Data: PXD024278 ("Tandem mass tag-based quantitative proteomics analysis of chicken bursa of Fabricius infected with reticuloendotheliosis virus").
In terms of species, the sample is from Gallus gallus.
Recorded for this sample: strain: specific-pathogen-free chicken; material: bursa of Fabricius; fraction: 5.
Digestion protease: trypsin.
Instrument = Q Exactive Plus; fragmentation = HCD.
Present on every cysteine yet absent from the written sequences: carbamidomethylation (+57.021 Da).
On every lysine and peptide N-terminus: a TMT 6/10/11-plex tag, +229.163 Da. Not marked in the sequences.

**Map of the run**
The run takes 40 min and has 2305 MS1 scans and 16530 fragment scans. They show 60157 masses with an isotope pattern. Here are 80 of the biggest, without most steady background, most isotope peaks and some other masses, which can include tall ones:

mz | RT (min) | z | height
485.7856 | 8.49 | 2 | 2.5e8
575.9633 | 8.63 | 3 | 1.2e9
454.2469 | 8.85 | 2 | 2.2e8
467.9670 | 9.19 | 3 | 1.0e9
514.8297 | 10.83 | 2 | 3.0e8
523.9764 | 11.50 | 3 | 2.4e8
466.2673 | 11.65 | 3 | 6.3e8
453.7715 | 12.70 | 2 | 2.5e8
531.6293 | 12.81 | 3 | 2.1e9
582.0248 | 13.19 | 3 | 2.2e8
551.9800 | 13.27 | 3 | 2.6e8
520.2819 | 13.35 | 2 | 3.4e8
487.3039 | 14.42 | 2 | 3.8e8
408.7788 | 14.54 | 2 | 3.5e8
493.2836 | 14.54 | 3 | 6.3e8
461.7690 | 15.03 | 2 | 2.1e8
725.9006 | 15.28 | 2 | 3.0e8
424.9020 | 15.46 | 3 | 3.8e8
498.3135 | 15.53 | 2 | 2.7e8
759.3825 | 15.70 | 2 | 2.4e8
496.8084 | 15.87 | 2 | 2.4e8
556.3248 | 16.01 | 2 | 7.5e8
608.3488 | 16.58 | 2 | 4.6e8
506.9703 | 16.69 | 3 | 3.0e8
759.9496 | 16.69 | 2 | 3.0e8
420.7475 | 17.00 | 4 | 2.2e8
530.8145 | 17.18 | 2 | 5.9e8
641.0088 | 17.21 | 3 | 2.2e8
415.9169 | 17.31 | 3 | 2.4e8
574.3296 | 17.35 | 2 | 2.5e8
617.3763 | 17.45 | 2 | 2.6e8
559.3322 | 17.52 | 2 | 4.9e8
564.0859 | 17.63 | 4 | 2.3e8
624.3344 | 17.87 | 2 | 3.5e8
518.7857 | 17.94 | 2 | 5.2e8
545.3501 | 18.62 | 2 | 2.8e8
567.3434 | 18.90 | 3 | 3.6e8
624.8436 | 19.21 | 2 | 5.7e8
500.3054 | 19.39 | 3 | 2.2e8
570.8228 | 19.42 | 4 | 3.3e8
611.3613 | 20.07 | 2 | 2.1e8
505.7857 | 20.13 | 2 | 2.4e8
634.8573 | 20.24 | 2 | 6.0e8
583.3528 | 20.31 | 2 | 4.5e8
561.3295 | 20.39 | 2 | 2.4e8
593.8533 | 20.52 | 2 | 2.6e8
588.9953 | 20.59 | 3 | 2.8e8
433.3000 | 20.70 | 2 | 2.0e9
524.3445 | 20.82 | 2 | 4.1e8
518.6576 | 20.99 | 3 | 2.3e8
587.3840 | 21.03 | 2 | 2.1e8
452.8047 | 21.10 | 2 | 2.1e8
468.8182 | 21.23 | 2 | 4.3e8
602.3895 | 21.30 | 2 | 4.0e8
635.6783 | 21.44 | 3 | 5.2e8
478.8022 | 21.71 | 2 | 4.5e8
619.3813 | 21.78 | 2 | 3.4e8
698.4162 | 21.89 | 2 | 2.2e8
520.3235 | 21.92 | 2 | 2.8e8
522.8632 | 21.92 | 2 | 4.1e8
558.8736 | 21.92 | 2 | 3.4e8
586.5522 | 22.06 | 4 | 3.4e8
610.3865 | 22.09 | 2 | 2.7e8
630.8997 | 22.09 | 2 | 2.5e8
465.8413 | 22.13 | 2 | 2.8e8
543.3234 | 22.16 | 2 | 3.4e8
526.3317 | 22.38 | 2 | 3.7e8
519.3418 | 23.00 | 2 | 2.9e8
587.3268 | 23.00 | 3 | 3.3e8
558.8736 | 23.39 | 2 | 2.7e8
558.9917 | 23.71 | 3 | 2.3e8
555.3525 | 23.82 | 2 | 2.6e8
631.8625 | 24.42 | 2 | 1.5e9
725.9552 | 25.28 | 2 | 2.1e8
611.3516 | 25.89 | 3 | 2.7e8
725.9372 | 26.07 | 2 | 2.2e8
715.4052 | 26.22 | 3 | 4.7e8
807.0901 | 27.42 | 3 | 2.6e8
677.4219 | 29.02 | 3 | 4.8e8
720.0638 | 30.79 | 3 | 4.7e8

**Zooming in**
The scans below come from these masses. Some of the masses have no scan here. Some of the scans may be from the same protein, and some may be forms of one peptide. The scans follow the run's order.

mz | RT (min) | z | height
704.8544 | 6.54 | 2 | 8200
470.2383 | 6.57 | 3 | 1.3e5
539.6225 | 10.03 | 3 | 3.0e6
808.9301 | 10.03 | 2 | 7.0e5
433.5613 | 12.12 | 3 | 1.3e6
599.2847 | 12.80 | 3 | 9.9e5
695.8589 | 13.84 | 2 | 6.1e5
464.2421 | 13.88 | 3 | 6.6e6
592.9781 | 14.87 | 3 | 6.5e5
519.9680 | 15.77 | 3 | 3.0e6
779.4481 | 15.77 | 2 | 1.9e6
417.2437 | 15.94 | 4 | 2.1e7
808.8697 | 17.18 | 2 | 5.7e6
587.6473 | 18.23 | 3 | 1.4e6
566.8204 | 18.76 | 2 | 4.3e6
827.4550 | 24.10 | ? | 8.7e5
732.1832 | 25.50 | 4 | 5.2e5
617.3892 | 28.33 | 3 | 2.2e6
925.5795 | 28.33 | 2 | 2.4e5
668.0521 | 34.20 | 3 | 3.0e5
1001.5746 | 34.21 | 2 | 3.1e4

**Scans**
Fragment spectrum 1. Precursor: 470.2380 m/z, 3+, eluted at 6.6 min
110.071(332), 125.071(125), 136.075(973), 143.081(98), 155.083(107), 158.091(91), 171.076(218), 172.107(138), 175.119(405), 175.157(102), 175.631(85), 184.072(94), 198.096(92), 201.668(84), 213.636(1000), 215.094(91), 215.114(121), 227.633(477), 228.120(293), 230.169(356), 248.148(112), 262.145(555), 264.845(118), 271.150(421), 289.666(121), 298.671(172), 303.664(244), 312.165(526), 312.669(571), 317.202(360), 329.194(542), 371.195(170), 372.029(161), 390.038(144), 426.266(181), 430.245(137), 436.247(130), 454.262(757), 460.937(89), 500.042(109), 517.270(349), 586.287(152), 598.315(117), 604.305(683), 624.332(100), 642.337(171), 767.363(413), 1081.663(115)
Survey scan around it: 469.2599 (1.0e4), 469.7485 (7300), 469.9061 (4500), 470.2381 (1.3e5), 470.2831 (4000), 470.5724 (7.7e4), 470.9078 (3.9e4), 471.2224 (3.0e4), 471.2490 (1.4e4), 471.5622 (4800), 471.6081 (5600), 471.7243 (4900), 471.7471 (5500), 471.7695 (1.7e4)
Annotated peaks:
- 110.071: immonium H
- 136.075: immonium Y
- 155.083: int(PG)
- 158.091: y1-17
- 175.119: y1
- 215.114: y2-17
- 227.633: b2^2
- 230.169: whole tag
- 262.145: b3-18^2
- 271.150: b3^2
- 312.165: y3-17
- 312.669: b4-18^2
- 317.202: b1
- 329.194: y3
- 426.266: a2
- 430.245: y4
- 436.247: b2-18
- 454.262: b2
- 517.270: y5
- 586.287: y6-18
- 604.305: y6
- 624.332: b4-18
- 642.337: b4
- 767.363: y7
Leading candidate: SHSTYSSTPGR
Reliability: 99%
From: Bromodomain PHD finger transcription factor (BPTF, A0A8V1AC76)

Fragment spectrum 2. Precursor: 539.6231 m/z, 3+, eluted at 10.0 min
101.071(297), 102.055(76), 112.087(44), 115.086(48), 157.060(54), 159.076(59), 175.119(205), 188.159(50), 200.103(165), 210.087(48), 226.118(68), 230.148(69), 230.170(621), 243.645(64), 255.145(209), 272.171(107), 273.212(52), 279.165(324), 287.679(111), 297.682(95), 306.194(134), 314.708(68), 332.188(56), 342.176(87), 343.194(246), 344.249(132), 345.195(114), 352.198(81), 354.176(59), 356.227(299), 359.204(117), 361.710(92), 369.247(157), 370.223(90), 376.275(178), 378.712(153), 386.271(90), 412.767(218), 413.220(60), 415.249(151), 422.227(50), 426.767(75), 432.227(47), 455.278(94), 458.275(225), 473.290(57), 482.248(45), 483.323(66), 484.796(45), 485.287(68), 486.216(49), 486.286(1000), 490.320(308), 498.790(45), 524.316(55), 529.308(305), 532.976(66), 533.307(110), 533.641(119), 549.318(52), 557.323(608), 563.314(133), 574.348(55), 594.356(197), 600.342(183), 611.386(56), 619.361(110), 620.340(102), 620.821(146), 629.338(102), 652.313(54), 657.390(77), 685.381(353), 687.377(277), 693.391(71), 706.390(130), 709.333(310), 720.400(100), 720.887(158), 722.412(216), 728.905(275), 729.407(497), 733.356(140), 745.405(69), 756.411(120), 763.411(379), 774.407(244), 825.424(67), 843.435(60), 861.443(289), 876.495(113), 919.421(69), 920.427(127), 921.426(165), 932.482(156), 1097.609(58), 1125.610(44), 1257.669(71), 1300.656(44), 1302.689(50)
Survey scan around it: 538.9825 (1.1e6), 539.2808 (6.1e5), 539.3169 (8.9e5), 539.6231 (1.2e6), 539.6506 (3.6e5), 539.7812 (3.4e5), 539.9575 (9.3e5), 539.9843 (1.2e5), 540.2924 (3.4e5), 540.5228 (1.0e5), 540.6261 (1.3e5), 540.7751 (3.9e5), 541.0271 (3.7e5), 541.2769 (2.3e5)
Annotated peaks:
- 101.071: immonium Q
- 112.087: immonium R-17
- 175.119: y1
- 200.103: int(AGA)
- 230.170: whole tag
- 255.145: y2-17
- 272.171: y2
- 342.176: y3-17
- 359.204: y3
- 415.249: b3
- 458.275: y4
- 486.286: b4
- 529.308: y5
- 557.323: b5
- 600.342: y6
- 657.390: a6
- 685.381: b6
- 687.377: y7
- 756.411: b7
- 774.407: y8
- 861.443: y9
- 932.482: y10
Leading candidate: GAGAAQASSSAAVSPR
Reliability: 99%
From: Bromodomain PHD finger transcription factor (BPTF, A0A8V1AC76)

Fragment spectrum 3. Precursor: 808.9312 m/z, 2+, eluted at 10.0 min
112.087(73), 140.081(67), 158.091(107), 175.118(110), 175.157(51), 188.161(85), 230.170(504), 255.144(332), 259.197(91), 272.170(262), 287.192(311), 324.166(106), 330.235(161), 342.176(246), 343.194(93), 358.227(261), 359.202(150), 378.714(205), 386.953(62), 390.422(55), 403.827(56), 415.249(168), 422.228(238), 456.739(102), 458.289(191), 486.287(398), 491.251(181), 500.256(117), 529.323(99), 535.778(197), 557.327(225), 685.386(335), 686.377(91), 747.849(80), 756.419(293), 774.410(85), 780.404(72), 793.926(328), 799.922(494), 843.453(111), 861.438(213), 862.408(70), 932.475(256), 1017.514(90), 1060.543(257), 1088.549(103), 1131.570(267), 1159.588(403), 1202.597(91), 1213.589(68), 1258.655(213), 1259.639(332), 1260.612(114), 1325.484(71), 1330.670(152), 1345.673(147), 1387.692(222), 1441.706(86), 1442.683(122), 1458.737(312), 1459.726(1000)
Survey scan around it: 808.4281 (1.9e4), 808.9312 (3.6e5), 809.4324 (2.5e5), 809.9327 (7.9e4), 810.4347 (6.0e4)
Same neutral mass as scan 2, in a different charge state and at about the same time. Shared peaks include scan 2's b6, b7, y1, y2, y3, y8, y9 and y10.
Annotated peaks:
- 112.087: immonium R-17
- 158.091: y1-17
- 175.118: y1
- 230.170: whole tag
- 255.144: y2-17
- 259.197: a1
- 272.170: y2
- 287.192: b1
- 330.235: a2
- 342.176: y3-17
- 358.227: b2
- 359.202: y3
- 415.249: b3
- 458.289: a4
- 486.287: b4
- 557.327: b5
- 685.386: b6
- 756.419: b7
- 774.410: y8
- 799.922: p-18^2
- 843.453: b8
- 861.438: y9
- 932.475: y10
- 1017.514: b10
- 1060.543: y11
- 1088.549: b11
- 1131.570: y12
- 1159.588: b12
- 1202.597: y13
- 1258.655: b13
- 1259.639: y14
- 1330.670: y15
- 1345.673: b14
Leading candidate: GAGAAQASSSAAVSPR
Reliability: 99%
From: Bromodomain PHD finger transcription factor (BPTF, A0A8V1AC76)

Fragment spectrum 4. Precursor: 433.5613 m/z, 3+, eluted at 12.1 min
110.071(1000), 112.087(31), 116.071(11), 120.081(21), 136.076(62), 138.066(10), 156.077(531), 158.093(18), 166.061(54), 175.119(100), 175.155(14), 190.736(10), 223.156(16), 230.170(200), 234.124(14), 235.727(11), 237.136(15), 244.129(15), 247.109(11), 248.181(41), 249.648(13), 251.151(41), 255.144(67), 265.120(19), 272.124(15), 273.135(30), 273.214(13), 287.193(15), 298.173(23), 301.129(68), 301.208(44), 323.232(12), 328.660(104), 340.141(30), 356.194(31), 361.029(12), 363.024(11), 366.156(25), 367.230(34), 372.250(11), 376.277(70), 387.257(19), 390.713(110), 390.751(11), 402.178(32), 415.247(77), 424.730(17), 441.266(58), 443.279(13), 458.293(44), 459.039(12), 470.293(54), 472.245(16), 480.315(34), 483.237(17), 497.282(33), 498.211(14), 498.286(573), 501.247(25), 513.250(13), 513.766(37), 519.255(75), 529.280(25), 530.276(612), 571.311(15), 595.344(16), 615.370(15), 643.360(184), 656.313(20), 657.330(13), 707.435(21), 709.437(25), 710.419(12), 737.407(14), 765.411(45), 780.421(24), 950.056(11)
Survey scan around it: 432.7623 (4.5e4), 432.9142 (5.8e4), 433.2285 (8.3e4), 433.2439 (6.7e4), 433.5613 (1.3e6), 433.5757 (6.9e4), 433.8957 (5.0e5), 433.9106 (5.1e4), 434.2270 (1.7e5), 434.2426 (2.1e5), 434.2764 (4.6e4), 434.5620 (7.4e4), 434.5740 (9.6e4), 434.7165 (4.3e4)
Annotated peaks:
- 110.071: immonium H
- 136.076: immonium Y
- 138.066: y1-18
- 156.077: y1
- 223.156: int(IH-28)
- 230.170: whole tag
- 237.136: y2-18
- 247.109: int(YT-18)
- 251.151: int(IH)
- 255.144: y2
- 265.120: int(YT)
- 273.135: int(HY-28)
- 273.214: a1
- 301.129: int(HY)
- 301.208: b1
- 328.660: y5^2
- 356.194: y3
- 387.257: a2
- 390.713: b5^2
- 402.178: int(HYT)
- 415.247: b2
- 472.245: b6^2
- 501.247: y4-18
- 513.250: b3-17
- 513.766: b7-18^2
- 519.255: y4
- 530.276: b3
- 615.370: a4
- 643.360: b4
- 656.313: y5
- 780.421: b5
Leading candidate: ANDIHYTVH
Reliability: 99%
From: Tripeptidyl-peptidase 2 (TPP2, A0A1D5P774)

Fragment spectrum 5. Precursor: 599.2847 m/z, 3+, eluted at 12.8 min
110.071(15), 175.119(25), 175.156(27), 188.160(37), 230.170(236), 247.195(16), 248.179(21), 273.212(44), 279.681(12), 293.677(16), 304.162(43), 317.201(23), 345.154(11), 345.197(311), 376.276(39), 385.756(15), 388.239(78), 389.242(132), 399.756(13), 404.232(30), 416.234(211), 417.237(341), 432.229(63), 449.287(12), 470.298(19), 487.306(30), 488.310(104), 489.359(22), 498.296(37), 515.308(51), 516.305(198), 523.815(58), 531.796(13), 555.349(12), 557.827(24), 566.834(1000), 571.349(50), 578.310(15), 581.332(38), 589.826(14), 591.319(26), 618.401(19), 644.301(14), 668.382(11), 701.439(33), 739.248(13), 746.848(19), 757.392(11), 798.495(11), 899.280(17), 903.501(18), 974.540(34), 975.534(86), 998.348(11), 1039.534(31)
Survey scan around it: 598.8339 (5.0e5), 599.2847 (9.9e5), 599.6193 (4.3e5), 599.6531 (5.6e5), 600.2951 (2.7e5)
Annotated peaks:
- 175.119: y1
- 230.170: whole tag
- 293.677: b3^2
- 304.162: y2
- 399.756: b5^2
- 449.287: b6^2
- 668.382: b4-17
- 739.248: y5
- 746.848: b10^2
- 798.495: b5
- 899.280: y6
- 998.348: y7
Leading candidate: RAEVLVCCCDER
Reliability: 90%
From: Phosphatidylinositol-glycan biosynthesis class X protein (PIGX, A0A8V0ZZN8)

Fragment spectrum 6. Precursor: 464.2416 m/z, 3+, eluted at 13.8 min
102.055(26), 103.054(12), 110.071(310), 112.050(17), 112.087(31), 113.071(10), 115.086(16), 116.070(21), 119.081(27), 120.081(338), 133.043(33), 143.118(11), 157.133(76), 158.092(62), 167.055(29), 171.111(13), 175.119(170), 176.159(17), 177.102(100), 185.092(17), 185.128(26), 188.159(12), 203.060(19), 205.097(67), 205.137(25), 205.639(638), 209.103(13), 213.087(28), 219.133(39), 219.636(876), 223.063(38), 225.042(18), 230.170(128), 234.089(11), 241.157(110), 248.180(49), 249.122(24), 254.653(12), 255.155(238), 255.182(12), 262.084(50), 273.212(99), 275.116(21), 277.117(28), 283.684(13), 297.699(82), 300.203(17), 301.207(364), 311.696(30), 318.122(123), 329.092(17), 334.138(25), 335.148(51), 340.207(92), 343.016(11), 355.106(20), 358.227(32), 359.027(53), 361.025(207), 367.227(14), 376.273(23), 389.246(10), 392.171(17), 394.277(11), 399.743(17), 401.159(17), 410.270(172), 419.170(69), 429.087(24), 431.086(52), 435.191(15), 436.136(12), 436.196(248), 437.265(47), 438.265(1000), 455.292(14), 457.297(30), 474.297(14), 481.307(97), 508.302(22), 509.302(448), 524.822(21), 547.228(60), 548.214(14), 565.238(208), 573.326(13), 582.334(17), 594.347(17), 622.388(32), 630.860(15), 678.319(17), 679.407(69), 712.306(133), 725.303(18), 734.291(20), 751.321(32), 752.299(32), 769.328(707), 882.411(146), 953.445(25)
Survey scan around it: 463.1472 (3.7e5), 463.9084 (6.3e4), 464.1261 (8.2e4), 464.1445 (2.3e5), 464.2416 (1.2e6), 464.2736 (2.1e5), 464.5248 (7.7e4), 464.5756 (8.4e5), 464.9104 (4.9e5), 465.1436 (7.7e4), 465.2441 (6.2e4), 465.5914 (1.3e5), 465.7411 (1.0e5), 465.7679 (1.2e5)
Annotated peaks:
- 102.055: immonium E
- 110.071: immonium H
- 112.087: immonium R-17
- 120.081: immonium F
- 133.043: immonium C(cam)
- 143.118: int(LG-28)
- 157.133: int(AL-28)
- 158.092: y1-17
- 171.111: int(LG)
- 175.119: y1
- 177.102: int(GF-28)
- 185.128: int(AL)
- 205.097: int(GF)
- 209.103: int(HA)
- 219.636: b2^2
- 230.170: whole tag
- 234.089: int(TC-28)
- 249.122: int(FE-28)
- 255.155: b3^2
- 262.084: int(TC)
- 273.212: a1
- 277.117: int(FE)
- 301.207: b1
- 311.696: b4^2
- 318.122: y2-17
- 334.138: int(GFE)
- 335.148: y2
- 340.207: b5^2
- 410.270: a2
- 419.170: y3-17
- 436.196: y3
- 438.265: b2
- 481.307: a3
- 509.302: b3
- 547.228: y4-18
- 548.214: y4-17
- 565.238: y4
- 622.388: b4
- 679.407: b5
- 712.306: y5
- 751.321: y6-18
- 752.299: y6-17
- 769.328: y6
- 882.411: y7
- 953.445: y8
Leading candidate: AHALGFETCR
Reliability: 99%
From: CD44 antigen (CD44, A0A8V1A8P7)

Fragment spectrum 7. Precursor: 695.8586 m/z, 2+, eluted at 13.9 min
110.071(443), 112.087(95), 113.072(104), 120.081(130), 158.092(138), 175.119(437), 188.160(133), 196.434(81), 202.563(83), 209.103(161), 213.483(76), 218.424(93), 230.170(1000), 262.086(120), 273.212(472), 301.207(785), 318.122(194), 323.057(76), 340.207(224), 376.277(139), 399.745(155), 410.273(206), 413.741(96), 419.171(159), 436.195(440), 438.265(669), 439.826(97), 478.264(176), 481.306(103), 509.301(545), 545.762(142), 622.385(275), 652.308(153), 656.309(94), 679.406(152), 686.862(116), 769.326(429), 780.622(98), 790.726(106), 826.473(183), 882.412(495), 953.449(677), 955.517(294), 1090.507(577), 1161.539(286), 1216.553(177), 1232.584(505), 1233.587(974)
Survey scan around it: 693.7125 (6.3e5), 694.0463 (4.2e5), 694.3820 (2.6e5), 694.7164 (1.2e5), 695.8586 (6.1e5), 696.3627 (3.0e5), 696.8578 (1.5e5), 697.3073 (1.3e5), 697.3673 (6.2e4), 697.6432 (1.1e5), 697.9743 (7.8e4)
The same neutral mass as scan 6, at another charge and at about the same time. Shared peaks include scan 6's b4, b5, b5^2, y1, y3, y6, y7 and y8.
Annotated peaks:
- 110.071: immonium H
- 112.087: immonium R-17
- 120.081: immonium F
- 158.092: y1-17
- 175.119: y1
- 209.103: int(HA)
- 230.170: whole tag
- 262.086: int(TC)
- 273.212: a1
- 301.207: b1
- 318.122: y2-17
- 340.207: b5^2
- 410.273: a2
- 413.741: b6^2
- 419.171: y3-17
- 436.195: y3
- 438.265: b2
- 478.264: b7^2
- 481.306: a3
- 509.301: b3
- 545.762: y9^2
- 622.385: b4
- 679.406: b5
- 769.326: y6
- 826.473: b6
- 882.412: y7
- 953.449: y8
- 955.517: b7
- 1090.507: y9
Leading candidate: AHALGFETCR
Reliability: 99%
From: CD44 antigen (CD44, A0A8V1A8P7)

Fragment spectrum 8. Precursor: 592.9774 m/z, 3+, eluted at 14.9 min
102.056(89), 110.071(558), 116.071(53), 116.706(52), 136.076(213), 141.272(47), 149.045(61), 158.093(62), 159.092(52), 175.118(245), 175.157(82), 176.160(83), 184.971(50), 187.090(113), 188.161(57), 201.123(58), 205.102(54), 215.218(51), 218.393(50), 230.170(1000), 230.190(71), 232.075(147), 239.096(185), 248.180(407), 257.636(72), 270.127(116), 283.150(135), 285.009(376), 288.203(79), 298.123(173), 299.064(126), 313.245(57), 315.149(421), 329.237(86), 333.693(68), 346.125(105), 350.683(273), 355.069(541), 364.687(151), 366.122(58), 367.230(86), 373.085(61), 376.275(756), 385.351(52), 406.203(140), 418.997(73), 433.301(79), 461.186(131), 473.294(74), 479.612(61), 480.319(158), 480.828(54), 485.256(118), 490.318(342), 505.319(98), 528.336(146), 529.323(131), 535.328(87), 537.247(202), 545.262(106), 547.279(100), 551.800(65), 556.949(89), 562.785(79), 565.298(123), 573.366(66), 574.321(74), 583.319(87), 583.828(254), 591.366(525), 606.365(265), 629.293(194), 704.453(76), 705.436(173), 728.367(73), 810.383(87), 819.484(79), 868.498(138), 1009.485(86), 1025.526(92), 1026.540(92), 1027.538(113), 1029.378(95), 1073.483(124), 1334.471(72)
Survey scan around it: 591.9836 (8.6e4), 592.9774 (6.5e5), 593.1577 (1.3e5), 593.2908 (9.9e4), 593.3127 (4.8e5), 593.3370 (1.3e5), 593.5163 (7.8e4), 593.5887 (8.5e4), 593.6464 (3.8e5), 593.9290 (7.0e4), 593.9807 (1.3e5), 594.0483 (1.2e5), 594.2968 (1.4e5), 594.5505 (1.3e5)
Annotated peaks:
- 102.056: immonium E
- 110.071: immonium H
- 230.170: whole tag
- 257.636: b2^2
- 315.149: b3^2
- 346.125: int(TED)
- 364.687: b4^2
- 367.230: b1
- 376.275: y1
- 406.203: b5-18^2
- 473.294: y2-17
- 490.318: y2
- 537.247: b7^2
- 565.298: b3-64
- 573.366: y3-18
- 591.366: y3
- 629.293: b3
- 704.453: y4
- 728.367: b4
- 819.484: y5
- 1009.485: b7-64
- 1073.483: b7
Leading candidate: HM[Oxidation]DVTEDLTNK
Reliability: 99%
From: Bromodomain PHD finger transcription factor (BPTF, A0A8V1AC76)

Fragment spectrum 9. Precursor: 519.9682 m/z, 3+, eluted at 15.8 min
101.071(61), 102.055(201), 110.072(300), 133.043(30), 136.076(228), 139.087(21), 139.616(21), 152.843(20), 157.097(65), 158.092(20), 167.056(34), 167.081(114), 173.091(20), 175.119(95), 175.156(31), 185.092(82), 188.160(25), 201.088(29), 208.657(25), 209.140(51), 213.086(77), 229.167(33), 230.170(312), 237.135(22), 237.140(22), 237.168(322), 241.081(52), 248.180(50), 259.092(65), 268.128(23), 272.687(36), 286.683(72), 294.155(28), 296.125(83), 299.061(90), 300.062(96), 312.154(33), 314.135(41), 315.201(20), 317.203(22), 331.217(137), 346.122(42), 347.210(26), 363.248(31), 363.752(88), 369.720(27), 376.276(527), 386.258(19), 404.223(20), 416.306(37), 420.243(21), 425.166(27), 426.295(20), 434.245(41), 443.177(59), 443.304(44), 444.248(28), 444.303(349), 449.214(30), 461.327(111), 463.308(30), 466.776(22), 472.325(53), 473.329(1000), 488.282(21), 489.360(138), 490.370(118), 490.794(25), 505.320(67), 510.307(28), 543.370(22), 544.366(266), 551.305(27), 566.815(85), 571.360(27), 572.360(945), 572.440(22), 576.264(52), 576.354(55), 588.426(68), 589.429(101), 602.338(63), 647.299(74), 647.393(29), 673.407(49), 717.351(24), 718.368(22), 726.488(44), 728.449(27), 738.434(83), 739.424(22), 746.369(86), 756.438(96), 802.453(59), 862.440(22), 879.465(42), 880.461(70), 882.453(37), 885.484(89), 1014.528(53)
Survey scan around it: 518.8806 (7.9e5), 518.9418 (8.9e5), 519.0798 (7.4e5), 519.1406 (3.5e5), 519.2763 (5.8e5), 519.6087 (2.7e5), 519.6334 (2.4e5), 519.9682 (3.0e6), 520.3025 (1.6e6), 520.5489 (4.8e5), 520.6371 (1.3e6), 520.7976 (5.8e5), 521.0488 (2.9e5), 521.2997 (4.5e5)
Annotated peaks:
- 101.071: immonium Q
- 102.055: immonium E
- 157.097: int(PS-28)
- 167.081: int(PS-18)
- 173.091: int(EA-28)
- 185.092: int(PS)
- 201.088: int(EA)
- 230.170: whole tag
- 237.168: y2^2
- 241.081: int(EE-18)
- 259.092: int(EE)
- 272.687: y3^2
- 296.125: int(PSE-18)
- 314.135: int(PSE)
- 331.217: b1
- 346.122: int(SEE)
- 376.276: y1
- 416.306: a2
- 426.295: b2-18
- 443.177: int(PSEE)
- 444.303: b2
- 473.329: y2
- 544.366: y3
- 572.360: b3
- 673.407: y4
- 728.449: a5
- 738.434: b5-18
- 739.424: b5-17
- 756.438: b5
- 802.453: y5
- 885.484: b6
- 1014.528: b7
Leading candidate: TLQPSEEAPK
Reliability: 99%
From: Bromodomain PHD finger transcription factor (BPTF, A0A8V1AC76)

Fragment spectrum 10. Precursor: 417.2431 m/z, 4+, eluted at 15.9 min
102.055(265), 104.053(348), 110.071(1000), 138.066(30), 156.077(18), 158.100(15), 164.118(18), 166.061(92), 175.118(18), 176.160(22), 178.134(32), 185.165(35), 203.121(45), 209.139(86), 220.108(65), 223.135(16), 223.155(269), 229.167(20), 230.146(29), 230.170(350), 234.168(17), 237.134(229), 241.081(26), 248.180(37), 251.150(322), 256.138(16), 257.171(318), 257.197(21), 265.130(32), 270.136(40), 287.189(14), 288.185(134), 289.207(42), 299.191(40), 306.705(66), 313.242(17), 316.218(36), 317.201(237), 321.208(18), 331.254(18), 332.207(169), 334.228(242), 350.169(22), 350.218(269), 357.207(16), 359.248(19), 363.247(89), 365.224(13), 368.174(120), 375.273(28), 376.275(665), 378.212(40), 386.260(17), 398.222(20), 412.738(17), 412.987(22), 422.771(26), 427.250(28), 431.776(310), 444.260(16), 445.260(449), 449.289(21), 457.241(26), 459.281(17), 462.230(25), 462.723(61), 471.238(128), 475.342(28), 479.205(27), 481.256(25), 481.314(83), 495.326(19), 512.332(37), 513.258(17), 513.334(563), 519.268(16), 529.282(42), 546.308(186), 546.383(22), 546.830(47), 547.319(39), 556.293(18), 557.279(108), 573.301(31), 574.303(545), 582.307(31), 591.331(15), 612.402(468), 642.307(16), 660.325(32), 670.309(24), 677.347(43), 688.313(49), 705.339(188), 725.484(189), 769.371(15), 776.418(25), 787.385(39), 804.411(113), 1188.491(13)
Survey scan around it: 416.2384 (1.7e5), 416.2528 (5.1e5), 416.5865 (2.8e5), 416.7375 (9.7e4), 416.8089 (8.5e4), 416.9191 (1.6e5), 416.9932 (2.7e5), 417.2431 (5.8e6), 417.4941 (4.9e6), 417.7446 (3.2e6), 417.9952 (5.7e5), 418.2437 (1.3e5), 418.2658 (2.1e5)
Annotated peaks:
- 102.055: immonium E
- 104.053: immonium M
- 110.071: immonium H
- 209.139: int(VH-28)
- 223.155: int(HL-28)
- 230.170: whole tag
- 237.134: int(VH)
- 251.150: int(HL)
- 257.171: y2^2
- 288.185: y5^3
- 289.207: a1
- 306.705: y3^2
- 317.201: b1
- 321.208: y6^3
- 350.218: int(VHL)
- 359.248: y1-17
- 363.247: y4^2
- 368.174: int(MVH)
- 376.275: y1
- 412.738: p-18^4
- 412.987: p-17^4
- 427.250: b2-18
- 431.776: y5^2
- 445.260: b2
- 449.289: int(VHLV)
- 462.230: b6-18^2
- 462.723: b6-17^2
- 471.238: b6^2
- 481.256: int(MVHL)
- 481.314: y6^2
- 495.326: y2-18
- 513.334: y2
- 519.268: b7-17^2
- 546.308: a3
- 546.830: y7^2
- 556.293: b3-18
- 557.279: b3-17
- 574.303: b3
- 612.402: y3
- 677.347: a4
- 688.313: b4-17
- 705.339: b4
- 725.484: y4
- 776.418: a5
- 787.385: b5-17
- 804.411: b5
Leading candidate: SQEMVHLVHK
Reliability: 99%
From: CD44 antigen (CD44, A0A8V1A8P7)

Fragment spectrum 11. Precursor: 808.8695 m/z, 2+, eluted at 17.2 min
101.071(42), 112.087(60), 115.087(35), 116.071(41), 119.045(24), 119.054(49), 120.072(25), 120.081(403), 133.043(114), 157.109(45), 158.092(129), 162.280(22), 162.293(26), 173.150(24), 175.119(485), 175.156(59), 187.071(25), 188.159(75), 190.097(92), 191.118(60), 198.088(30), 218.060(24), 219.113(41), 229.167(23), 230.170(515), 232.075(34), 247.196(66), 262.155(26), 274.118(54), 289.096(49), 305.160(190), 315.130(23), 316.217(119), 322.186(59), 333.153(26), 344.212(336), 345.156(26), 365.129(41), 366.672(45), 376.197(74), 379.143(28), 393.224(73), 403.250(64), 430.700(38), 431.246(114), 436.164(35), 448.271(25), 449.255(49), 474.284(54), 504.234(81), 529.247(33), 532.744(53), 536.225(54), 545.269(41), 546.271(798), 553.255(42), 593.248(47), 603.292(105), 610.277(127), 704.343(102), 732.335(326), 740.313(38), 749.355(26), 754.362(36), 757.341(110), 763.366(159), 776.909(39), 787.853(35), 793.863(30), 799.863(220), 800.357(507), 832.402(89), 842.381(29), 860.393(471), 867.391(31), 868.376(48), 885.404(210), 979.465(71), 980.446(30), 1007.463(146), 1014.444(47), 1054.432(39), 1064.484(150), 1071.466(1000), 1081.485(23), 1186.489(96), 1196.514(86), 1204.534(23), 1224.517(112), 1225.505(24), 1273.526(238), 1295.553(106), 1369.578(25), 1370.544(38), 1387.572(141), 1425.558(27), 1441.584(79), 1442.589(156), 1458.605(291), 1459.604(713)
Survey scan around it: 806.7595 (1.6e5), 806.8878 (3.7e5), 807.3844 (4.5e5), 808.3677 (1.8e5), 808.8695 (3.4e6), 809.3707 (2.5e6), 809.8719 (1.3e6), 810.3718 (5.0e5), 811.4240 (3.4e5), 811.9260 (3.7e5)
Annotated peaks:
- 101.071: immonium Q
- 112.087: immonium R-17
- 120.081: immonium F
- 133.043: immonium C(cam)
- 157.109: y1-18
- 158.092: y1-17
- 175.119: y1
- 187.071: int(GE)
- 191.118: int(AF-28)
- 218.060: int(GC)
- 219.113: int(AF)
- 230.170: whole tag
- 232.075: int(CA)
- 289.096: int(GCA)
- 305.160: y2-17
- 315.130: int(GEQ)
- 316.217: a1
- 322.186: y2
- 333.153: int(QFG)
- 344.212: b1
- 365.129: int(FGC)
- 376.197: y3-17
- 379.143: int(CAF)
- 393.224: y3
- 403.250: a2
- 431.246: b2
- 436.164: int(FGCA)
- 529.247: b3-17
- 536.225: y4-17
- 546.271: b3
- 553.255: y4
- 593.248: y5-17
- 603.292: b4
- 610.277: y5
- 704.343: a5
- 732.335: b5
- 740.313: y6-17
- 757.341: y6
- 799.863: p-18^2
- 800.357: p-17^2
- 832.402: a6
- 842.381: b6-18
- 860.393: b6
- 868.376: y7-17
- 885.404: y7
- 979.465: a7
- 1007.463: b7
- 1014.444: y8
- 1054.432: y9-17
- 1064.484: b8
- 1071.466: y9
- 1186.489: y10
- 1196.514: a9
- 1224.517: b9
- 1273.526: y11
- 1295.553: b10
Leading candidate: NSDGEQFGCAFR
Reliability: 99%
From: RNA cytosine-C(5)-methyltransferase NSUN2 (NSUN2, Q5ZLV4)

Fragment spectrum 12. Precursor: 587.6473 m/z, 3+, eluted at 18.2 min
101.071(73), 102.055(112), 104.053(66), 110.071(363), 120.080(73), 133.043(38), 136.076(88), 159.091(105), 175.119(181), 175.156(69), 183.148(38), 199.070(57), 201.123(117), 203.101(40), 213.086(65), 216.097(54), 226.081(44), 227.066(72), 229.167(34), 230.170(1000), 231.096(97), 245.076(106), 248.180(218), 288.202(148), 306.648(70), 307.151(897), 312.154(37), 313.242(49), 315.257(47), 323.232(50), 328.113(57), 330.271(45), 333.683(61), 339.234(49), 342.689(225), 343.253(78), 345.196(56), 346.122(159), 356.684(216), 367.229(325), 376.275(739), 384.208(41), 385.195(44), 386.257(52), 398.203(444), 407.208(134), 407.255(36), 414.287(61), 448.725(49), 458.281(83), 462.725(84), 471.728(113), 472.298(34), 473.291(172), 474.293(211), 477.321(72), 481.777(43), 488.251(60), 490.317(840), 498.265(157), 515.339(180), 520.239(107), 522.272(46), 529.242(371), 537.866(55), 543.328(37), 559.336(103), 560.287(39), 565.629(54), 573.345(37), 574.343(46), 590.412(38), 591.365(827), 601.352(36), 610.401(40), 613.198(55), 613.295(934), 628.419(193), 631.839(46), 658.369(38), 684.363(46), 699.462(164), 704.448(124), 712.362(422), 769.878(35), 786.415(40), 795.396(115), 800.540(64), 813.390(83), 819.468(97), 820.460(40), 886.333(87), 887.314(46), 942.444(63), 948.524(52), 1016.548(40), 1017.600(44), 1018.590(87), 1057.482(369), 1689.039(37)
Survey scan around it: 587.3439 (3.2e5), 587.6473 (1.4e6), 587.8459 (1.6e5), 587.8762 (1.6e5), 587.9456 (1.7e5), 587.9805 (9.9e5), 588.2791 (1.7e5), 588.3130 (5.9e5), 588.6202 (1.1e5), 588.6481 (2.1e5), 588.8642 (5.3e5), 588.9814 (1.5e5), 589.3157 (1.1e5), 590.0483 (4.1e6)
Against scan 8, the neutral mass is about 15.99 Da lighter. Recurring here: scan 8's b1, y1, y2, y3, y4 and y5. Moved by the same mass, divided by the ion's charge: that scan's b3 to 613.295, b3^2 to 307.151, b4 to 712.362, b4^2 to 356.684, b7 to 1057.482.
Annotated peaks:
- 102.055: immonium E
- 104.053: immonium M
- 110.071: immonium H
- 201.123: int(VT)
- 203.101: int(TE-28)
- 213.086: int(TE-18)
- 216.097: int(TN)
- 227.066: int(ED-18)
- 230.170: whole tag
- 231.096: int(TE)
- 245.076: int(ED)
- 307.151: b3^2
- 328.113: int(TED-18)
- 339.234: a1
- 346.122: int(TED)
- 356.684: b4^2
- 367.229: b1
- 376.275: y1
- 398.203: b5-18^2
- 407.208: b5^2
- 462.725: b6-18^2
- 471.728: b6^2
- 473.291: y2-17
- 490.317: y2
- 498.265: b2
- 520.239: b7-18^2
- 529.242: b7^2
- 574.343: y3-17
- 591.365: y3
- 613.295: b3
- 684.363: a4
- 704.448: y4
- 712.362: b4
- 795.396: b5-18
- 819.468: y5
- 942.444: b6
- 948.524: y6
- 1057.482: b7
Leading candidate: HMDVTEDLTNK
Reliability: 99%
From: Bromodomain PHD finger transcription factor (BPTF, A0A8V1AC76)

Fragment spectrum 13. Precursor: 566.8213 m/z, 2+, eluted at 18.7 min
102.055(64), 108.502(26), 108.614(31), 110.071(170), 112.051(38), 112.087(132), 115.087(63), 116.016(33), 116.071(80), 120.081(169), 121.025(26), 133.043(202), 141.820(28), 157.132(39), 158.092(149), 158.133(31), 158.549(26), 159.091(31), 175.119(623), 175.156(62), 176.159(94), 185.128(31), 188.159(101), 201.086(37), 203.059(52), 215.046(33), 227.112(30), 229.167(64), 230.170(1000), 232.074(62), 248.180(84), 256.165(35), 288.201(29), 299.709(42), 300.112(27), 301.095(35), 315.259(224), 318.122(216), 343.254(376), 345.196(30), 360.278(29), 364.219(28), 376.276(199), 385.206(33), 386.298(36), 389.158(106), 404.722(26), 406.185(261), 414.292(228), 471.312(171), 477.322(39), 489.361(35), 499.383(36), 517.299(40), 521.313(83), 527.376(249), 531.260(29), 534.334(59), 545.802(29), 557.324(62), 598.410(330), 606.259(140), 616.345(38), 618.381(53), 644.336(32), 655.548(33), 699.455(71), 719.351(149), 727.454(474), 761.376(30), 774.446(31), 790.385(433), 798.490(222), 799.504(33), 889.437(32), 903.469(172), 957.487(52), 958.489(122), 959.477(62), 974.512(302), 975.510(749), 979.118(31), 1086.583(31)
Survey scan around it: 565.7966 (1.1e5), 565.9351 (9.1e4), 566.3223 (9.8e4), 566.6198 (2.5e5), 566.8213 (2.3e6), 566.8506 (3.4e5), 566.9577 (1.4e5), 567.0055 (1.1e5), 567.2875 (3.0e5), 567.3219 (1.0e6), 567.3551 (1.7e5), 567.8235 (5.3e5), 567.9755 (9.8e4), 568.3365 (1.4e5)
Annotated peaks:
- 102.055: immonium E
- 112.087: immonium R-17
- 133.043: immonium C(cam)
- 157.132: int(AL-28)
- 158.092: y1-17
- 175.119: y1
- 185.128: int(AL)
- 201.086: int(AE)
- 230.170: whole tag
- 232.074: int(AC)
- 256.165: int(ALA)
- 315.259: a1
- 318.122: y2-17
- 343.254: b1
- 385.206: int(ALAE)
- 386.298: a2
- 389.158: y3-17
- 406.185: y3
- 414.292: b2
- 499.383: a3
- 527.376: b3
- 598.410: b4
- 606.259: y5
- 699.455: a5
- 719.351: y6
- 727.454: b5
- 790.385: y7
- 798.490: b6
Leading candidate: LALAEACR
Reliability: 99%
From: Tripeptidyl-peptidase 2 (TPP2, A0A1D5P774)

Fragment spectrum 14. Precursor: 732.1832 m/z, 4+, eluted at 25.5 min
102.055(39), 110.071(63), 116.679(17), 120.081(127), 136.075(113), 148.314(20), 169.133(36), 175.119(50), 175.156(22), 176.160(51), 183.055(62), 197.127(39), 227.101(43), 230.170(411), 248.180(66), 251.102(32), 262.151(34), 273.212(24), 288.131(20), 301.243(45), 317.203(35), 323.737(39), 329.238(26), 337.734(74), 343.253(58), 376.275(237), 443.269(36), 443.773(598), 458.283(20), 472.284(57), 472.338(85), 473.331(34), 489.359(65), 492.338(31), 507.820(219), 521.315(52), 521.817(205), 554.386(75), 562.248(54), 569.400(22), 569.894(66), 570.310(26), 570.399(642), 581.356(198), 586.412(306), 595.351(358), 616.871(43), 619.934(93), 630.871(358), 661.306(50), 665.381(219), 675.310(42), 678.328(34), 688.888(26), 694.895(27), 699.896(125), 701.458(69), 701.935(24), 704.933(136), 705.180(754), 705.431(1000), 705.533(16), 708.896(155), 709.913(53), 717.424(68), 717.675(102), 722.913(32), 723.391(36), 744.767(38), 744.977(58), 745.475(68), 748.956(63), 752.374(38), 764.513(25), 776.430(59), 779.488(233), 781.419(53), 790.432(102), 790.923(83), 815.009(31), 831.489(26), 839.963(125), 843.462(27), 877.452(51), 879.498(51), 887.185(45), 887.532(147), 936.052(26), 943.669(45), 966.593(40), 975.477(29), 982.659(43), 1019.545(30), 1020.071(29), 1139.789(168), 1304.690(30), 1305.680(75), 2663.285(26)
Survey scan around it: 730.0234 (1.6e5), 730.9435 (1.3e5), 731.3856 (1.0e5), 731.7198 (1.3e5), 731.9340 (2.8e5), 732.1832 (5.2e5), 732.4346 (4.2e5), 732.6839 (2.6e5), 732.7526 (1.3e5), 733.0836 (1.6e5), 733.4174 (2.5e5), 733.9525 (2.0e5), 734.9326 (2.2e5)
Annotated peaks: -
Leading candidate: not identified

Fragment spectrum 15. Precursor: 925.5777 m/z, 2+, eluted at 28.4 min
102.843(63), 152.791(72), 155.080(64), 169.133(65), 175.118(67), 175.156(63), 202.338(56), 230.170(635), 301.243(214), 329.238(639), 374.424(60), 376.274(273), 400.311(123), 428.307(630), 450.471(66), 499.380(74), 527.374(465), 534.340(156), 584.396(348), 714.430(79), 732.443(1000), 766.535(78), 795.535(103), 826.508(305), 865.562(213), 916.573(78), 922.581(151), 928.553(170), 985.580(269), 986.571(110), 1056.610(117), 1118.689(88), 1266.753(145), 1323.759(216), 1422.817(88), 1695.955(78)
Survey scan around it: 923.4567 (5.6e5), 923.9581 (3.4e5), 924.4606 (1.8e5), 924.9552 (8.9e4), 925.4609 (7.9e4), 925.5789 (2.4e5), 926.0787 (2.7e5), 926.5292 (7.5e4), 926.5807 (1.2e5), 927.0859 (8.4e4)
Annotated peaks:
- 155.080: int(GP)
- 230.170: whole tag
- 301.243: a1
- 329.238: b1
- 376.274: y1
- 400.311: a2
- 428.307: b2
- 499.380: a3
- 527.374: b3
- 534.340: y3
- 584.396: b4
- 714.430: y5-18
- 732.443: y5
- 865.562: b7
- 916.573: p-18^2
- 922.581: b8
- 928.553: y7
- 985.580: y8
- 1056.610: y9
- 1118.689: b10
- 1266.753: y11
- 1323.759: y12
- 1422.817: y13
Leading candidate: VVVGPLAGPVPTGTK
Reliability: 99%
From: Bromodomain PHD finger transcription factor (BPTF, A0A8V1AC76)

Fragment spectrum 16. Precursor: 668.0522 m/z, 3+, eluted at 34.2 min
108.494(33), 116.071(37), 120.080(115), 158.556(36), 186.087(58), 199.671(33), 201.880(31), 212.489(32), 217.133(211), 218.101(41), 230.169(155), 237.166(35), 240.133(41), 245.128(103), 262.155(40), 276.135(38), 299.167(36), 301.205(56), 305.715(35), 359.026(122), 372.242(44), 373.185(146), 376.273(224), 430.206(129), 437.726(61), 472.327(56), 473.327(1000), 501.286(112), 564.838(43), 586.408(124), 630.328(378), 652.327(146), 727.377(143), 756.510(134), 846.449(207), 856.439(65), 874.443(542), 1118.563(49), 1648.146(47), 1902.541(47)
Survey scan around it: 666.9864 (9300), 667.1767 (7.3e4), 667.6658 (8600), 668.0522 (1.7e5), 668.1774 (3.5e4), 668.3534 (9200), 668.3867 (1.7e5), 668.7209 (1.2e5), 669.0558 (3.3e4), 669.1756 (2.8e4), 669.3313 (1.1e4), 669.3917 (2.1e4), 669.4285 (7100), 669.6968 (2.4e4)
Annotated peaks:
- 120.080: immonium F
- 186.087: int(QG)
- 217.133: int(PF-28)
- 230.169: whole tag
- 237.166: y2^2
- 245.128: int(PF)
- 299.167: int(QGL)
- 301.205: b1
- 372.242: b2
- 373.185: int(PFQ)
- 376.273: y1
- 430.206: int(PFQG)
- 473.327: y2
- 501.286: b3
- 586.408: y3
- 630.328: b4
- 727.377: b5
- 756.510: y5
- 846.449: a6
- 856.439: b6-18
- 874.443: b6
- 1118.563: b8
Leading candidate: AAEEPFPFQGLLPK
Reliability: 99%
From: Tripeptidyl-peptidase 2 (TPP2, A0A1D5P774)

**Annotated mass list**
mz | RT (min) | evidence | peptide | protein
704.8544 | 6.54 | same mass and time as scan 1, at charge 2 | SHSTYSSTPGR | BPTF
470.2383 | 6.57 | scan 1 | SHSTYSSTPGR | BPTF
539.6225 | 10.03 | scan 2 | GAGAAQASSSAAVSPR | BPTF
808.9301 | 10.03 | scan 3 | GAGAAQASSSAAVSPR | BPTF
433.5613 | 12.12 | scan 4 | ANDIHYTVH | TPP2
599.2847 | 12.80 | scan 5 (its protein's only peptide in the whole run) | RAEVLVCCCDER | PIGX (rests on one peptide)
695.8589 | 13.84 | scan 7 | AHALGFETCR | CD44
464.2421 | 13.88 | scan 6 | AHALGFETCR | CD44
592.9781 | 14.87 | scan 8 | HM[Oxidation]DVTEDLTNK | BPTF
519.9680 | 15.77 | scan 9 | TLQPSEEAPK | BPTF
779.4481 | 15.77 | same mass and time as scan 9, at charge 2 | TLQPSEEAPK | BPTF
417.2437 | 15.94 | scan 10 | SQEMVHLVHK | CD44
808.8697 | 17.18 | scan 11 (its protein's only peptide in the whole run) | NSDGEQFGCAFR | NSUN2 (rests on one peptide)
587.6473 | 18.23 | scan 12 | HMDVTEDLTNK | BPTF
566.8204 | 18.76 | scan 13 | LALAEACR | TPP2
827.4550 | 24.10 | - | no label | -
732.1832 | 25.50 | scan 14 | no label | -
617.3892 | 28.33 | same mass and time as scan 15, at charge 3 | VVVGPLAGPVPTGTK | BPTF
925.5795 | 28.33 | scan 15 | VVVGPLAGPVPTGTK | BPTF
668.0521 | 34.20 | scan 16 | AAEEPFPFQGLLPK | TPP2
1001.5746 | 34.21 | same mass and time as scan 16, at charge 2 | AAEEPFPFQGLLPK | TPP2

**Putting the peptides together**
- Scans 1, 2, 3, 8, 9, 12 and 15: 5 peptides of Bromodomain PHD finger transcription factor (BPTF, A0A8V1AC76). These scans cover residues 64-79, 206-216, 540-550, 1589-1598 and 2059-2073 of its 2864 residues.
- Scans 4, 13 and 16: 3 peptides of Tripeptidyl-peptidase 2 (TPP2, A0A1D5P774). These scans cover residues 61-74, 200-207 and 524-532 of its 1318 residues.
- Scans 6, 7 and 10: 2 peptides of CD44 antigen (CD44, A0A8V1A8P7). These scans cover residues 69-78 and 1049-1058 of its 1089 residues.